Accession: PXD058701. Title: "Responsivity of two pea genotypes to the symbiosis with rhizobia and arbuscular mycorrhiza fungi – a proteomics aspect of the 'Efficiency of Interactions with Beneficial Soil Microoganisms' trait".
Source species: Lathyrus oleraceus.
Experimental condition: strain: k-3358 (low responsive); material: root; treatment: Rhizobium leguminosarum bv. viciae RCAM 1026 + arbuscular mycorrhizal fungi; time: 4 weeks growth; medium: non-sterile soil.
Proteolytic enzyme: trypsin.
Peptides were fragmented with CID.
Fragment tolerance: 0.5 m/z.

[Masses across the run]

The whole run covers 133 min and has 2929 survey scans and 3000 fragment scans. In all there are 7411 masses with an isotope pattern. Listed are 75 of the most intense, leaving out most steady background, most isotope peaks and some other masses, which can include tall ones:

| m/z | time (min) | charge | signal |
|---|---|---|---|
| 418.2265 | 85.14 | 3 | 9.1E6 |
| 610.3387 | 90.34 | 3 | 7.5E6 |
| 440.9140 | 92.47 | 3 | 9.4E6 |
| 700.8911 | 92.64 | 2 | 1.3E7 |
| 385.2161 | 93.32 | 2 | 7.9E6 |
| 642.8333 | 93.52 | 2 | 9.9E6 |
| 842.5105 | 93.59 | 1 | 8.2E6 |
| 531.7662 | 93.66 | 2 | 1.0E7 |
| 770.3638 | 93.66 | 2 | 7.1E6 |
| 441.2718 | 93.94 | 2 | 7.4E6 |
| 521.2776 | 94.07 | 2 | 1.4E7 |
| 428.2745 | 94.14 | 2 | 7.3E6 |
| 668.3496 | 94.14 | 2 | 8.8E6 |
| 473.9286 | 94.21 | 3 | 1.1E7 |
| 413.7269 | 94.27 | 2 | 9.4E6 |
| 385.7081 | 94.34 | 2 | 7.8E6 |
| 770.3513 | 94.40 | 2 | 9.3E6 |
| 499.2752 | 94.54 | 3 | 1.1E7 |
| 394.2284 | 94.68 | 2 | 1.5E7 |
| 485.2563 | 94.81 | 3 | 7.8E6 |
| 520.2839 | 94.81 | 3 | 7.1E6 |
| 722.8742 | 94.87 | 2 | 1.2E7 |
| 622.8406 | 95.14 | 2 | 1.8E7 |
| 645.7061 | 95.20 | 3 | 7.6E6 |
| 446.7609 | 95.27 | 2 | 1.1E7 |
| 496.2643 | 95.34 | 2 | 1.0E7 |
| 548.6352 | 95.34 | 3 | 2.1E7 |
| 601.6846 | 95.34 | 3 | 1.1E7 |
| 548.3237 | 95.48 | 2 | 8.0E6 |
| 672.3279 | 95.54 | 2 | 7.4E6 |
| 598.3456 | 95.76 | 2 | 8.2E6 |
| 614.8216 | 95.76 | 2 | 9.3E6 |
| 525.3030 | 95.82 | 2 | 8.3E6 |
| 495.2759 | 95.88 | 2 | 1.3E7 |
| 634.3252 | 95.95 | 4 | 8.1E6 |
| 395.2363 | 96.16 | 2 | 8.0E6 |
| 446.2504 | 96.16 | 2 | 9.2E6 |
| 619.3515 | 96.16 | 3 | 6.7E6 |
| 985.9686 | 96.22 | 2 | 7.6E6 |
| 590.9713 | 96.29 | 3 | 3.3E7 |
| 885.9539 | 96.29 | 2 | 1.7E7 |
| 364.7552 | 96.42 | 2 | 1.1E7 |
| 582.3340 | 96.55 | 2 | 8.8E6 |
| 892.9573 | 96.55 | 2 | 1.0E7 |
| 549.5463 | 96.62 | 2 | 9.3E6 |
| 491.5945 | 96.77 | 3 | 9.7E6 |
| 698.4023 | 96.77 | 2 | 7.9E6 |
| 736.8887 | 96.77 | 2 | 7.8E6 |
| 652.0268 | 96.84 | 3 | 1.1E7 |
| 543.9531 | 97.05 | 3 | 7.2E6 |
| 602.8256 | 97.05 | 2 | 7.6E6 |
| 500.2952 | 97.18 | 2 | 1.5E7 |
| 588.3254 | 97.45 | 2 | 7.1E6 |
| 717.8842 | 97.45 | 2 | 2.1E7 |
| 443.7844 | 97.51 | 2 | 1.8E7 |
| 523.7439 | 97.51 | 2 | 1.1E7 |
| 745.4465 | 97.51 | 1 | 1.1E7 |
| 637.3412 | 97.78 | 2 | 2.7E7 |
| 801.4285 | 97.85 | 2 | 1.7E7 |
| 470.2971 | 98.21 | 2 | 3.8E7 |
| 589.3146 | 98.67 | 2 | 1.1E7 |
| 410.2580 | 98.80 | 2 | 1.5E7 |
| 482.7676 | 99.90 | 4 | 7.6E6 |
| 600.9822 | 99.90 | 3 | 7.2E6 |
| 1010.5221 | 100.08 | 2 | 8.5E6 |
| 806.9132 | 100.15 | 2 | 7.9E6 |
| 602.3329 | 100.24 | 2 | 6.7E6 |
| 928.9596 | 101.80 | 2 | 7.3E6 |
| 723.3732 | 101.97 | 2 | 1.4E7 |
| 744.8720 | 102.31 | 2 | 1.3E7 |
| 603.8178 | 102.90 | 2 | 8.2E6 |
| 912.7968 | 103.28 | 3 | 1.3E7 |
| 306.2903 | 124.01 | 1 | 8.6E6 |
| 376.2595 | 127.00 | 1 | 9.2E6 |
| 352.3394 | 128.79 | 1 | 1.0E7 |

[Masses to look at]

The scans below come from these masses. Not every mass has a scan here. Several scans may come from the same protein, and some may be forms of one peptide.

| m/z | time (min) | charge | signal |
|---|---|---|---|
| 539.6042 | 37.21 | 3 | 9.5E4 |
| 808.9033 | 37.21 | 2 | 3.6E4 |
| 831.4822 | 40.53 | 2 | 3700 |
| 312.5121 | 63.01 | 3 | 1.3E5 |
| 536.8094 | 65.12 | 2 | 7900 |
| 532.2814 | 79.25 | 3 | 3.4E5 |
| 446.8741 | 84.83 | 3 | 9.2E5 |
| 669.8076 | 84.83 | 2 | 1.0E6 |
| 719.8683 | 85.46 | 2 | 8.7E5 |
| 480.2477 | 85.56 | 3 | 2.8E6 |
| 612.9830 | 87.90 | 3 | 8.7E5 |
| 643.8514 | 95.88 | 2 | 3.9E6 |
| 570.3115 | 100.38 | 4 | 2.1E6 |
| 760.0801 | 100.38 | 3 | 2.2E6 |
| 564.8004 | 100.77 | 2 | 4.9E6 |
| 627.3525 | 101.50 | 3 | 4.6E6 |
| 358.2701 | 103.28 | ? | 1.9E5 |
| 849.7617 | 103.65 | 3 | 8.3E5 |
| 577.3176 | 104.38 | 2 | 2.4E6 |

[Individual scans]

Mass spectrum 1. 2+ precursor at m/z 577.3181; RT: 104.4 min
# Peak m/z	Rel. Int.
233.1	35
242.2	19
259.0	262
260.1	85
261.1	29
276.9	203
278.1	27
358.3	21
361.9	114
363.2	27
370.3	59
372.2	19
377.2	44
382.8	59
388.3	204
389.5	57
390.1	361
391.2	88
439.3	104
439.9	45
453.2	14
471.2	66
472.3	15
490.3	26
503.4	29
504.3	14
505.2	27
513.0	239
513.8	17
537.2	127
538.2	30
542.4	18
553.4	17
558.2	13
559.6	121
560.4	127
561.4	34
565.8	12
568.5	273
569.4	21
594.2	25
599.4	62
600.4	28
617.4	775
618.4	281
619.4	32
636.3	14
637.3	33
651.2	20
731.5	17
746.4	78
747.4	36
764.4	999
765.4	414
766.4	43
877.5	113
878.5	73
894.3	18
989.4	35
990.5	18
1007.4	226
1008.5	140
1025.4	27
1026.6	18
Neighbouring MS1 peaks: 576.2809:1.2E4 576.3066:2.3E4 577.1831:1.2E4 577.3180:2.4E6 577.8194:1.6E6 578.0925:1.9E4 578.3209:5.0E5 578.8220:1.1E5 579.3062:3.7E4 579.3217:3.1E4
Best match: (ac)-SFLFGGDKIK
Confidence in the match: 99%
From: Lipoxygenase (KIW84_045830, A0A9D4XK01)
Peak assignments: 764.4 -> y7, 617.4 -> y6, 765.4 -> y7+i, 390.1 -> b3, 618.4 -> y6+i, 568.5 -> precursor-H2O²⁺, 259.0 -> b2-H2O, 513.0 -> y9²⁺, 1007.4 -> b9, 388.3 -> y3, 276.9 -> b2, 1008.5 -> b9+i, 560.4 -> y5, 537.2 -> b4, 361.9 -> a3, 877.5 -> y8, 439.3 -> y8²⁺, 391.2 -> b3+i, 746.4 -> y7-H2O, 878.5 -> y8+i, 599.4 -> y6-H2O, 370.3 -> y3-H2O, 382.8 -> y7²⁺, 389.5 -> y3+i, 989.4 -> b9-H2O, 561.4 -> y5+i, 538.2 -> b4+i, 503.4 -> y4, 594.2 -> b5

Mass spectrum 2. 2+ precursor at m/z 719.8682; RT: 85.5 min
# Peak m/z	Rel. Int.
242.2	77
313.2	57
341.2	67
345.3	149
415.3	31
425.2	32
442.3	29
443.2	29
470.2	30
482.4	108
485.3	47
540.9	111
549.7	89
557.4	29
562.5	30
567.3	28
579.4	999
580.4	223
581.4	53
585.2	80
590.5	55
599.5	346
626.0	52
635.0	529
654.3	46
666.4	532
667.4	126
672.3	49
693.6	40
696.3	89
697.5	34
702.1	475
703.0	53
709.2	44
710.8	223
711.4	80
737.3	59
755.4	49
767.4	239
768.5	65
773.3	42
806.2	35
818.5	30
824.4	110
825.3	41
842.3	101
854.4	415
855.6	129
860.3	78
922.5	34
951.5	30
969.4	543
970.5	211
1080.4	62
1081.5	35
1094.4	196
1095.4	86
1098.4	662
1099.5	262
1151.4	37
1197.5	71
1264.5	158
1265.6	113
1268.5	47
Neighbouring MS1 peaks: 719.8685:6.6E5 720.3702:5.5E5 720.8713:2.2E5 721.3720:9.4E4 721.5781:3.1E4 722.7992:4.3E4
Best match: GIAVEDSTSPHGLR
Confidence in the match: 99%
From: Lipoxygenase (KIW84_045830, A0A9D4XK01)
Peak assignments: 579.4 -> y5, 1098.4 -> y10, 969.4 -> y9, 666.4 -> y6, 635.0 -> y12²⁺, 854.4 -> y8, 599.5 -> y11²⁺, 1099.5 -> y10+i, 767.4 -> y7, 580.4 -> y5+i, 710.8 -> precursor-H2O²⁺, 970.5 -> y9+i, 1094.4 -> b11, 1264.5 -> b13, 345.3 -> y3, 855.6 -> y8+i, 667.4 -> y6+i, 1265.6 -> b13+i, 540.9 -> y10-H2O²⁺, 482.4 -> y4, 842.3 -> b9-H2O, 549.7 -> y10²⁺, 1095.4 -> b11+i, 585.2 -> b6, 860.3 -> b9, 242.2 -> b3, 1197.5 -> y11, 341.2 -> b4, 768.5 -> y7+i, 1080.4 -> y10-H2O, 313.2 -> a4, 672.3 -> b7, 755.4 -> b8-H2O, 1268.5 -> y12, 485.3 -> y9²⁺, 654.3 -> b7-H2O, 773.3 -> b8, 470.2 -> b5, 951.5 -> y9-H2O, 557.4 -> a6, 442.3 -> a5, 567.3 -> b6-H2O

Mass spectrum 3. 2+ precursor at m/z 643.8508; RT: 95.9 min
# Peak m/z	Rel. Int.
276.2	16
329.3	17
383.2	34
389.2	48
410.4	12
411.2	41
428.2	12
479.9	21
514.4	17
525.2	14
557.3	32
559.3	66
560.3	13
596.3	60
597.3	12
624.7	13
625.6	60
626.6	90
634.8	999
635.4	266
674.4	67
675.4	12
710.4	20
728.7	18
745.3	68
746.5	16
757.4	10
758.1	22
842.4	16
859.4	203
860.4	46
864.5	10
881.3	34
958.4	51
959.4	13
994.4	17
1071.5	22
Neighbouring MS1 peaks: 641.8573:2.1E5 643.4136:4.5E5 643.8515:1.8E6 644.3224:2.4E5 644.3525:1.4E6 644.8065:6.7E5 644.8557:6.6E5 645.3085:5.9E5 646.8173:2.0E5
Best match: QSLVNADGIIEK
Confidence in the match: 99%
From: Lipoxygenase (KIW84_045830, A0A9D4XK01)
Peak assignments: 634.8 -> precursor-H2O²⁺, 859.4 -> y8, 745.3 -> y7, 674.4 -> y6, 559.3 -> y5, 596.3 -> b6-NH3, 958.4 -> y9, 389.2 -> y3, 860.4 -> y8+i, 411.2 -> b4-NH3, 881.3 -> b9-NH3, 1071.5 -> y10, 479.9 -> y9²⁺, 746.5 -> y7+i, 560.3 -> y5+i, 959.4 -> y9+i, 675.4 -> y6+i, 597.3 -> b6-NH3+i

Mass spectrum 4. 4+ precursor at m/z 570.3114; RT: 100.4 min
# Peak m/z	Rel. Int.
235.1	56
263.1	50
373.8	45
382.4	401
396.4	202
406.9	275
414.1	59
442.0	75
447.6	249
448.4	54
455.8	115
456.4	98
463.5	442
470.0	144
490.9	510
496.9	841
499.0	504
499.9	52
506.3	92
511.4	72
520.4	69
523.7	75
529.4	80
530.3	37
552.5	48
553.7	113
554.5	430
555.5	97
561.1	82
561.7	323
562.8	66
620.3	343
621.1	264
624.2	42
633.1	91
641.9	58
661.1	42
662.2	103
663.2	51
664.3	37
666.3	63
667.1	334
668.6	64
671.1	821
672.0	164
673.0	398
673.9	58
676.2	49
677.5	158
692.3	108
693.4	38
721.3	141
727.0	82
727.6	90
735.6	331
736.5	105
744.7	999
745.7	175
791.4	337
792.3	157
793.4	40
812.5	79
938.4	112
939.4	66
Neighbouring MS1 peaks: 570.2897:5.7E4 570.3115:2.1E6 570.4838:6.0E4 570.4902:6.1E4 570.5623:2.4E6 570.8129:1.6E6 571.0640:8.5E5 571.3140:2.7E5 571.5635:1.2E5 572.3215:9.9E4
Best match: VYKDWVFTDQALPADLIKR
Confidence in the match: 99%
From: Lipoxygenase (KIW84_045830, A0A9D4XK01)
Peak assignments: 744.7 -> y13²⁺, 496.9 -> y13³⁺, 671.1 -> y12²⁺, 499.0 -> y9²⁺, 463.5 -> y8²⁺, 673.0 -> y17³⁺, 620.3 -> y11²⁺, 791.4 -> b6, 406.9 -> y7²⁺, 447.6 -> y12³⁺, 396.4 -> b6²⁺, 677.5 -> b11²⁺, 792.3 -> b6+i, 470.0 -> b7²⁺, 938.4 -> b7, 692.3 -> b5, 506.3 -> b4, 529.4 -> y4, 812.5 -> y7, 520.4 -> b8²⁺, 939.4 -> b7+i, 641.9 -> b10²⁺, 235.1 -> a2, 263.1 -> b2, 693.4 -> b5+i, 530.3 -> y4+i

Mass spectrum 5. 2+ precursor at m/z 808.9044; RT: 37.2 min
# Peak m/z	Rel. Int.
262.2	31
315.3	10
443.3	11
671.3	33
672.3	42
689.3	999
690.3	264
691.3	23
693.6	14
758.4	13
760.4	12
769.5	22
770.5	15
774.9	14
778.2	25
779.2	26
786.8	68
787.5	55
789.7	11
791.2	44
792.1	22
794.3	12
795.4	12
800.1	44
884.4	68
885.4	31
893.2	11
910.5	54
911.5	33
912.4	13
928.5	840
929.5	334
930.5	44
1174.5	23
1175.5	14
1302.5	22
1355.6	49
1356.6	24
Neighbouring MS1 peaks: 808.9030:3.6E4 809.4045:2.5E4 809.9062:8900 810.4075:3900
Best match: TGRKPTATDPNSESR
Confidence in the match: 90%
From: Lipoxygenase (KIW84_045830, A0A9D4XK01)
Peak assignments: 689.3 -> y6, 928.5 -> b9, 929.5 -> b9+i, 690.3 -> y6+i, 910.5 -> b9-H2O, 1355.6 -> b13, 800.1 -> precursor-H2O²⁺, 672.3 -> y6-NH3, 671.3 -> y6-H2O, 262.2 -> y2, 1356.6 -> b13+i, 1174.5 -> y11, 1302.5 -> y12, 1175.5 -> y11+i, 795.4 -> b8-H2O

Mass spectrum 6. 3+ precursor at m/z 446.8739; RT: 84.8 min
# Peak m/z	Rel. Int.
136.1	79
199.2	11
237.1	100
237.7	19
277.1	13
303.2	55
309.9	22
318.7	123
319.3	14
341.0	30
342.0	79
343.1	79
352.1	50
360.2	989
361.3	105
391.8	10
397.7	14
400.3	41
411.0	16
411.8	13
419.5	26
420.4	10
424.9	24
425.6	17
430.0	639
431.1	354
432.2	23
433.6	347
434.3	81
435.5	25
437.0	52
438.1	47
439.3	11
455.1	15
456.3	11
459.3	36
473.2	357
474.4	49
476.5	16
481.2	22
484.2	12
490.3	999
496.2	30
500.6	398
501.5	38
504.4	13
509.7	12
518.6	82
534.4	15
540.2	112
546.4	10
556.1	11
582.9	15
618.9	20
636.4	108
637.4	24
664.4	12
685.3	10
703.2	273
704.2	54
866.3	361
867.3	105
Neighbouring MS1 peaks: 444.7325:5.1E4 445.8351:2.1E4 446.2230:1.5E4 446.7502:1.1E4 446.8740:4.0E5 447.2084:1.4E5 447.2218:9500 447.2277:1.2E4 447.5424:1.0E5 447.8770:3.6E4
Best match: HASDEYYLGQR
Confidence in the match: 99%
From: Lipoxygenase (KIW84_045830, A0A9D4XK01)
Peak assignments: 490.3 -> b8²⁺, 360.2 -> y3, 866.3 -> b7, 473.2 -> y4, 433.6 -> b7²⁺, 703.2 -> b6, 318.7 -> y5²⁺, 540.2 -> b5, 636.4 -> y5, 361.3 -> y3+i, 867.3 -> b7+i, 237.1 -> y4²⁺, 518.6 -> b9²⁺, 136.1 -> imm. Y, 303.2 -> y2, 704.2 -> b6+i, 352.1 -> b6²⁺, 474.4 -> y4+i, 400.3 -> y6²⁺, 637.4 -> y5+i, 481.2 -> b8-H2O²⁺

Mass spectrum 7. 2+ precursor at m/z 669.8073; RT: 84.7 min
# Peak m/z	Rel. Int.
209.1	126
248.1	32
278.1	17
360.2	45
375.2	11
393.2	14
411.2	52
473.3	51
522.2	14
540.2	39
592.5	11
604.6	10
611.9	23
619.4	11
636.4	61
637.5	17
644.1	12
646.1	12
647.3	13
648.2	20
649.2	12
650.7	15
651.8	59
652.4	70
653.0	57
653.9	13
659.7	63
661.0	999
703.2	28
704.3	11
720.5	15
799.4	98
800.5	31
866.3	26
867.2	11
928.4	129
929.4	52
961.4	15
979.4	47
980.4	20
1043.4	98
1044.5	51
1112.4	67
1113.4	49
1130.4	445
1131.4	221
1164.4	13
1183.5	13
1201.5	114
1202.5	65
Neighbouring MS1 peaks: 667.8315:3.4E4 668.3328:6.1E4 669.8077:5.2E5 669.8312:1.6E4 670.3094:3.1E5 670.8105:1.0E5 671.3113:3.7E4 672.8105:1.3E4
The same neutral mass as scan 6, at another charge and at about the same time. Shared peaks include that scan's b5, b6, b7, y3, y4 and y5.
Best match: HASDEYYLGQR
Confidence in the match: 99%
From: Lipoxygenase (KIW84_045830, A0A9D4XK01)
Peak assignments: 661.0 -> precursor-H2O²⁺, 1130.4 -> y9, 1131.4 -> y9+i, 928.4 -> y7, 209.1 -> b2, 1201.5 -> y10, 1043.4 -> y8, 799.4 -> y6, 1112.4 -> y9-H2O, 1202.5 -> y10+i, 636.4 -> y5, 929.4 -> y7+i, 411.2 -> b4, 473.3 -> y4, 1044.5 -> y8+i, 979.4 -> b8, 360.2 -> y3, 540.2 -> b5, 800.5 -> y6+i, 703.2 -> b6, 866.3 -> b7, 980.4 -> b8+i, 637.5 -> y5+i, 961.4 -> b8-H2O, 1164.4 -> b10, 867.2 -> b7+i, 704.3 -> b6+i

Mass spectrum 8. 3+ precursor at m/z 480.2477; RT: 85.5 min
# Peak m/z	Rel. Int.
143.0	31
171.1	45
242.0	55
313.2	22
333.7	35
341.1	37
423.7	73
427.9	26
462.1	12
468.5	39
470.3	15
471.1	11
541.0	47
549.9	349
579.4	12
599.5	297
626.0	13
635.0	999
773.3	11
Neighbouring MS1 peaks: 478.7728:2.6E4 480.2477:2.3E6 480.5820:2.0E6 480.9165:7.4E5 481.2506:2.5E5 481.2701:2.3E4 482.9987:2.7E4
Same neutral mass as scan 2, at another charge and at about the same time. Shared peaks include scan 2's b4, b5, b8, y5, y10²⁺, y11²⁺ and y12²⁺.
Best match: GIAVEDSTSPHGLR
Confidence in the match: 99%
From: Lipoxygenase (KIW84_045830, A0A9D4XK01)
Peak assignments: 635.0 -> y12²⁺, 549.9 -> y10²⁺, 599.5 -> y11²⁺, 423.7 -> y12³⁺, 171.1 -> b2, 341.1 -> b4, 333.7 -> y6²⁺, 143.0 -> a2, 427.9 -> y8²⁺, 313.2 -> a4, 470.3 -> b5, 579.4 -> y5, 773.3 -> b8

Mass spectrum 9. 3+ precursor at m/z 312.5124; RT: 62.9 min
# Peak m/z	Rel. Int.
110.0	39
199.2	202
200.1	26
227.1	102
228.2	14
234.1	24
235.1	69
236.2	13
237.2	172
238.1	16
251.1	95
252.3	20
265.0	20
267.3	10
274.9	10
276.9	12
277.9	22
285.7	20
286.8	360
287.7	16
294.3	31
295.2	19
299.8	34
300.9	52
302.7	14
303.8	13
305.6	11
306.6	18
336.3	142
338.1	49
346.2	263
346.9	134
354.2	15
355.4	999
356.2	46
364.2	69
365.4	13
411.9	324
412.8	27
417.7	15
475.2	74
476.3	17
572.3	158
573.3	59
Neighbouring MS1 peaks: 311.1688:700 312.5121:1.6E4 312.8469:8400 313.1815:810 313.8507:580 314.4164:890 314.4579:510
Best match: LLHPHYR
Confidence in the match: 99%
From: Lipoxygenase (KIW84_045830, A0A9D4XK01)
Peak assignments: 355.4 -> y5²⁺, 286.8 -> y4²⁺, 411.9 -> y6²⁺, 346.2 -> b3-H2O, 199.2 -> a2, 237.2 -> y5³⁺, 572.3 -> y4, 336.3 -> a3, 227.1 -> b2, 475.2 -> y3, 364.2 -> b3, 573.3 -> y4+i, 338.1 -> y2, 110.0 -> imm. H, 299.8 -> b5²⁺, 476.3 -> y3+i, 365.4 -> b3+i

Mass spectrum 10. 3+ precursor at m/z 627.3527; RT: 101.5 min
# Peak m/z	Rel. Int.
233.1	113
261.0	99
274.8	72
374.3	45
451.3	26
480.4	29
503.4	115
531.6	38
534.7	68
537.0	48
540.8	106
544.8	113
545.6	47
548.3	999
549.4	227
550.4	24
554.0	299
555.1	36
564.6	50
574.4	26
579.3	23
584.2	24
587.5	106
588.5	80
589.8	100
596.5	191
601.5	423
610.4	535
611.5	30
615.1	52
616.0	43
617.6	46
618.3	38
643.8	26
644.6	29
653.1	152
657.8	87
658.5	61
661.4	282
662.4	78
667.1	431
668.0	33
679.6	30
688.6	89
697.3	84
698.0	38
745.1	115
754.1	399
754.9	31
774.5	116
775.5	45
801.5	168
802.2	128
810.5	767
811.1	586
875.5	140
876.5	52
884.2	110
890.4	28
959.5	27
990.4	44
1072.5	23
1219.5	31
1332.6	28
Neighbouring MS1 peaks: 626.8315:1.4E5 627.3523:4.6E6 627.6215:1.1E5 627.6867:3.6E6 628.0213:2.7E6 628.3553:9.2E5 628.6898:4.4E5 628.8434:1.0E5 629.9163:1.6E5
Best match: LFLLEHHDTIIPYLR
Confidence in the match: 99%
From: Lipoxygenase (KIW84_045830, A0A9D4XK01)
Peak assignments: 548.3 -> y4, 810.5 -> y13²⁺, 610.4 -> b10²⁺, 667.1 -> b11²⁺, 601.5 -> b10-H2O²⁺, 754.1 -> y12²⁺, 554.0 -> b9²⁺, 661.4 -> y5, 549.4 -> y4+i, 801.5 -> y13-H2O²⁺, 875.5 -> y7, 774.5 -> y6, 503.4 -> b8²⁺, 544.8 -> b9-H2O²⁺, 233.1 -> a2, 884.2 -> y14²⁺, 540.8 -> y13³⁺, 589.8 -> y14³⁺, 261.0 -> b2, 688.6 -> y11-H2O²⁺, 657.8 -> b11-H2O²⁺, 697.3 -> y11²⁺, 662.4 -> y5+i, 274.8 -> y4²⁺, 876.5 -> y7+i, 564.6 -> y9²⁺, 374.3 -> b3, 775.5 -> y6+i, 990.4 -> y8, 1219.5 -> b10, 1332.6 -> b11, 890.4 -> b7, 451.3 -> y3

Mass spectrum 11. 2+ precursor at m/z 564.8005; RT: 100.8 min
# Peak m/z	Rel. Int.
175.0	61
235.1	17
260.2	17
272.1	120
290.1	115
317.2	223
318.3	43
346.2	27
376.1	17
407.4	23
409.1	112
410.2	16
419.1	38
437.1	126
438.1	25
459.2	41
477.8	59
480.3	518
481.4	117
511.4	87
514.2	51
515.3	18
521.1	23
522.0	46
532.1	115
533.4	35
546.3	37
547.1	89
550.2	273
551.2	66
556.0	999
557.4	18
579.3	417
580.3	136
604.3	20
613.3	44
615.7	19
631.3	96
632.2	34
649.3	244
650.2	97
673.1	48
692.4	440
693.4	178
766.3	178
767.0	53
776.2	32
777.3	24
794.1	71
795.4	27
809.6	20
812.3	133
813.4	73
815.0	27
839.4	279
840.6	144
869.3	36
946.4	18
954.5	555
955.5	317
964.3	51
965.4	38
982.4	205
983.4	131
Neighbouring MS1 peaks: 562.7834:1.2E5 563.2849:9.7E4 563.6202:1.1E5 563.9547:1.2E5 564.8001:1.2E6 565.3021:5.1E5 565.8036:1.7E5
Best match: SSDFLVYGLK
Confidence in the match: 99%
From: Lipoxygenase (KIW84_045830, A0A9D4XK01)
Peak assignments: 556.0 -> precursor-H2O²⁺, 954.5 -> y8, 480.3 -> y4, 692.4 -> y6, 579.3 -> y5, 955.5 -> y8+i, 839.4 -> y7, 550.2 -> b5, 649.3 -> b6, 317.2 -> y3, 982.4 -> b9, 693.4 -> y6+i, 840.6 -> y7+i, 580.3 -> y5+i, 812.3 -> b7, 983.4 -> b9+i, 437.1 -> b4, 272.1 -> b3-H2O, 481.4 -> y4+i, 532.1 -> b5-H2O, 290.1 -> b3, 409.1 -> a4, 650.2 -> b6+i, 631.3 -> b6-H2O, 813.4 -> b7+i, 551.2 -> b5+i, 175.0 -> b2, 477.8 -> y8²⁺, 419.1 -> b4-H2O, 869.3 -> b8, 632.2 -> b6-H2O+i, 438.1 -> b4+i, 260.2 -> y2

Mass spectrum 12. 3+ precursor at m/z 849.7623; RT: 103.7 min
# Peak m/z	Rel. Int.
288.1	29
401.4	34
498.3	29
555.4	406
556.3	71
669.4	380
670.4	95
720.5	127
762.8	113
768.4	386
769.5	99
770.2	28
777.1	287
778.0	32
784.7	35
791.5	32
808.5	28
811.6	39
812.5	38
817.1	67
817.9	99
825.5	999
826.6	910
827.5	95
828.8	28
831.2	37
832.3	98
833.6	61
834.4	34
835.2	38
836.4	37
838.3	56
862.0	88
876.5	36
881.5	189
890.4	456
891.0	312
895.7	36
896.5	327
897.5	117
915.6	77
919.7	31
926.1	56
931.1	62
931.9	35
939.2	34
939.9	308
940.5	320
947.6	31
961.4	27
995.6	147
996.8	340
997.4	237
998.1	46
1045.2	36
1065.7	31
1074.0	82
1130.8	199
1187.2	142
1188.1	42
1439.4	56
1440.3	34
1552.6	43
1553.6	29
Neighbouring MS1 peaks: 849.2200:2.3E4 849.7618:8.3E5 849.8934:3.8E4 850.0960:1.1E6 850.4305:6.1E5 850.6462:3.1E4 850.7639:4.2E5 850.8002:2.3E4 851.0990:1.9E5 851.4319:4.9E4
Best match: SAWMTDEEFGREIVAGVNPGLIR
Confidence in the match: 99%
From: Lipoxygenase (KIW84_045830, A0A9D4XK01)
Peak assignments: 825.5 -> y8, 890.4 -> b16²⁺, 555.4 -> y5, 768.4 -> y7, 669.4 -> y6, 996.8 -> b18²⁺, 896.5 -> y9, 939.9 -> b17²⁺, 777.1 -> b13²⁺, 1130.8 -> b21²⁺, 881.5 -> b16-H2O²⁺, 995.6 -> y10, 1187.2 -> b22²⁺, 720.5 -> b12²⁺, 897.5 -> y9+i, 769.5 -> y7+i, 670.4 -> y6+i, 862.0 -> b15²⁺, 1074.0 -> b20²⁺, 556.3 -> y5+i, 1552.6 -> b13, 498.3 -> y10²⁺, 288.1 -> y2, 1553.6 -> b13+i, 808.5 -> y8-NH3

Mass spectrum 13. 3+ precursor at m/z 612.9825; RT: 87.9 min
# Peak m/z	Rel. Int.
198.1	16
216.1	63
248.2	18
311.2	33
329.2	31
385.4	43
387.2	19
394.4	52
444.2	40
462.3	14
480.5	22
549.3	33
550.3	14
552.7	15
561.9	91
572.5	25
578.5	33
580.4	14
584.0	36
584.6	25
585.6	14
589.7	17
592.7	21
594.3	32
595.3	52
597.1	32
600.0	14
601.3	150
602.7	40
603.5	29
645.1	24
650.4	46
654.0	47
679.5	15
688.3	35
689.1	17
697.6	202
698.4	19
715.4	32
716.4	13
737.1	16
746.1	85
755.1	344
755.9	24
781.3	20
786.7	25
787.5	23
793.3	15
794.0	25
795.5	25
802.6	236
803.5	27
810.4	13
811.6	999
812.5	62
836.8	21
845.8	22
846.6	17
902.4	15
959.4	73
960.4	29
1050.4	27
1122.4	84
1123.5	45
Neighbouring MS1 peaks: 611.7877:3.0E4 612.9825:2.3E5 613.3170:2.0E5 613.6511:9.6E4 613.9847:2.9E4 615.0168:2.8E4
Best match: SKLDSAIYGDHTSTITK
Confidence in the match: 99%
From: Lipoxygenase (KIW84_045830, A0A9D4XK01)
Peak assignments: 811.6 -> y15²⁺, 755.1 -> y14²⁺, 802.6 -> y15-H2O²⁺, 697.6 -> y13²⁺, 561.9 -> y10²⁺, 746.1 -> y14-H2O²⁺, 1122.4 -> y10, 959.4 -> y9, 216.1 -> b2, 394.4 -> y7²⁺, 654.0 -> y12²⁺, 650.4 -> y6, 1123.5 -> y10+i, 444.2 -> b4, 549.3 -> y5, 311.2 -> b3-H2O, 715.4 -> b7, 594.3 -> b11²⁺, 329.2 -> b3, 960.4 -> y9+i, 1050.4 -> b10, 795.5 -> b15²⁺, 480.5 -> y9²⁺, 902.4 -> y8, 550.3 -> y5+i, 716.4 -> b7+i

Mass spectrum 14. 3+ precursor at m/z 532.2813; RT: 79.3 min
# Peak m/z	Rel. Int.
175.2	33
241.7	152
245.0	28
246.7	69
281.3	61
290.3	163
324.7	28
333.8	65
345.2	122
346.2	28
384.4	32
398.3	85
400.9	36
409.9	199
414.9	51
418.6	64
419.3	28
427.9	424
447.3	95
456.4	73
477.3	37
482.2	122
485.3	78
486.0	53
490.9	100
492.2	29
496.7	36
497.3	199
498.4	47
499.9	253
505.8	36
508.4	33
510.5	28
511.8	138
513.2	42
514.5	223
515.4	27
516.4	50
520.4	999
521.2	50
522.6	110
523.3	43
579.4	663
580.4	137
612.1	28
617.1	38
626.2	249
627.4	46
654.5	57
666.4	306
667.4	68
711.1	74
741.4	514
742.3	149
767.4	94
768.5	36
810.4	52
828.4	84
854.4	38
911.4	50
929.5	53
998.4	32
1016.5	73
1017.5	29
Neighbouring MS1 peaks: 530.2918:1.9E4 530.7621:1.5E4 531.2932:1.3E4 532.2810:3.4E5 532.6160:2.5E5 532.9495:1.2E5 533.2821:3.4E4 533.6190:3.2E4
Compared with scan 2, the neutral mass is about 156.10 Da heavier. Recurring here: that scan's y3, y4, y5, y6, y7, y8 and y9²⁺. Shifted by that mass: that scan's b3 to 398.3 (b4 here), b4 to 497.3 (b5 here), b6 to 741.4 (b7 here), b7 to 828.4 (b8 here), b8 to 929.5 (b9 here).
Best match: RGIAVEDSTSPHGLR
Confidence in the match: 99%
From: Lipoxygenase (KIW84_045830, A0A9D4XK01)
Peak assignments: 579.4 -> y5, 741.4 -> b7, 427.9 -> y8²⁺, 666.4 -> y6, 499.9 -> b10-H2O²⁺, 497.3 -> b5, 290.3 -> y5²⁺, 241.7 -> y4²⁺, 742.3 -> b7+i, 580.4 -> y5+i, 482.2 -> y4, 345.2 -> y3, 767.4 -> y7, 398.3 -> b4, 828.4 -> b8, 485.3 -> y9²⁺, 1016.5 -> b10, 667.4 -> y6+i, 929.5 -> b9, 810.4 -> b8-H2O, 414.9 -> b8²⁺, 911.4 -> b9-H2O, 498.4 -> b5+i, 854.4 -> y8, 768.5 -> y7+i, 175.2 -> y1, 384.4 -> y7²⁺, 1017.5 -> b10+i

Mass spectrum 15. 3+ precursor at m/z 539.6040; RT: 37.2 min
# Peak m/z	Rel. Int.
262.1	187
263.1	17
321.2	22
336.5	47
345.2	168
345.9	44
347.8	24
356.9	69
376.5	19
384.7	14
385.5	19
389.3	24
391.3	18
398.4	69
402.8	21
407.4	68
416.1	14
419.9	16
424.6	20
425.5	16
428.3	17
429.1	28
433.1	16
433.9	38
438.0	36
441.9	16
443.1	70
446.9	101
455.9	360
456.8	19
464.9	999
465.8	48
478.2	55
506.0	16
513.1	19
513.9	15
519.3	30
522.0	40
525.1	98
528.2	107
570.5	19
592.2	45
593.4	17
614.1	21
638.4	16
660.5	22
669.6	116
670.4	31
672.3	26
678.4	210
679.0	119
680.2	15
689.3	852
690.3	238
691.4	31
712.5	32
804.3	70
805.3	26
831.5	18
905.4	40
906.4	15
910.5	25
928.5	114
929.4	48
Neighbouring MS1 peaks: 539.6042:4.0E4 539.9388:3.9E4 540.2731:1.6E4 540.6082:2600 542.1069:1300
Same neutral mass as scan 5, at another charge and at about the same time. Shared peaks include scan 5's b9, y2 and y6.
Best match: TGRKPTATDPNSESR
Confidence in the match: 99%
From: Lipoxygenase (KIW84_045830, A0A9D4XK01)
Peak assignments: 464.9 -> b9²⁺, 689.3 -> y6, 455.9 -> b9-H2O²⁺, 690.3 -> y6+i, 678.4 -> b13²⁺, 262.1 -> y2, 345.2 -> y6²⁺, 669.6 -> b13-H2O²⁺, 928.5 -> b9, 804.3 -> y7, 356.9 -> b7²⁺, 407.4 -> b8²⁺, 478.2 -> y4, 929.4 -> b9+i, 592.2 -> y5, 905.4 -> y8, 712.5 -> b7, 672.3 -> y6-NH3, 805.3 -> y7+i, 910.5 -> b9-H2O, 321.2 -> b6²⁺, 402.8 -> y7²⁺, 593.4 -> y5+i, 906.4 -> y8+i

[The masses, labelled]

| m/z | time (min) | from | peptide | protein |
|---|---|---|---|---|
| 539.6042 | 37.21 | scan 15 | TGRKPTATDPNSESR | Lipoxygenase (A0A9D4XK01) |
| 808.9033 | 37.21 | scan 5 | TGRKPTATDPNSESR | Lipoxygenase (A0A9D4XK01) |
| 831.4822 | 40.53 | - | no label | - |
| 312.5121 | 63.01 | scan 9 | LLHPHYR | Lipoxygenase (A0A9D4XK01) |
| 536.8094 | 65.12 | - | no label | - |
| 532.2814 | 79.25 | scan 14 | RGIAVEDSTSPHGLR | Lipoxygenase (A0A9D4XK01) |
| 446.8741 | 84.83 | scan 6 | HASDEYYLGQR | Lipoxygenase (A0A9D4XK01) |
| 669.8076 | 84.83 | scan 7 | HASDEYYLGQR | Lipoxygenase (A0A9D4XK01) |
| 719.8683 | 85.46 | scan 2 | GIAVEDSTSPHGLR | Lipoxygenase (A0A9D4XK01) |
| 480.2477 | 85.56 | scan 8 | GIAVEDSTSPHGLR | Lipoxygenase (A0A9D4XK01) |
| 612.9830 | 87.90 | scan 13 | SKLDSAIYGDHTSTITK | Lipoxygenase (A0A9D4XK01) |
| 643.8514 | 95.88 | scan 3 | QSLVNADGIIEK | Lipoxygenase (A0A9D4XK01) |
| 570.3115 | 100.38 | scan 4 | VYKDWVFTDQALPADLIKR | Lipoxygenase (A0A9D4XK01) |
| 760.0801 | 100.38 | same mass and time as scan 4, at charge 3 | VYKDWVFTDQALPADLIKR | Lipoxygenase (A0A9D4XK01) |
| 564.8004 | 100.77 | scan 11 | SSDFLVYGLK | Lipoxygenase (A0A9D4XK01) |
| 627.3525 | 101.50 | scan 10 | LFLLEHHDTIIPYLR | Lipoxygenase (A0A9D4XK01) |
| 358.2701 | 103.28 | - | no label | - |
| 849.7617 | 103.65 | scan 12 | SAWMTDEEFGREIVAGVNPGLIR | Lipoxygenase (A0A9D4XK01) |
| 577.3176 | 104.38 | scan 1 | (ac)-SFLFGGDKIK | Lipoxygenase (A0A9D4XK01) |

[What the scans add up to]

- Scans 1, 2, 3, 4, 5, 6, 7, 8, 9, 10, 11, 12, 13, 14 and 15: 12 peptides of Lipoxygenase (KIW84_045830, A0A9D4XK01). These scans cover residues 39-48, 273-287, 304-313, 391-413, 422-438, 460-474, 582-588, 599-610, 625-657 and 812-822 of its 894 residues.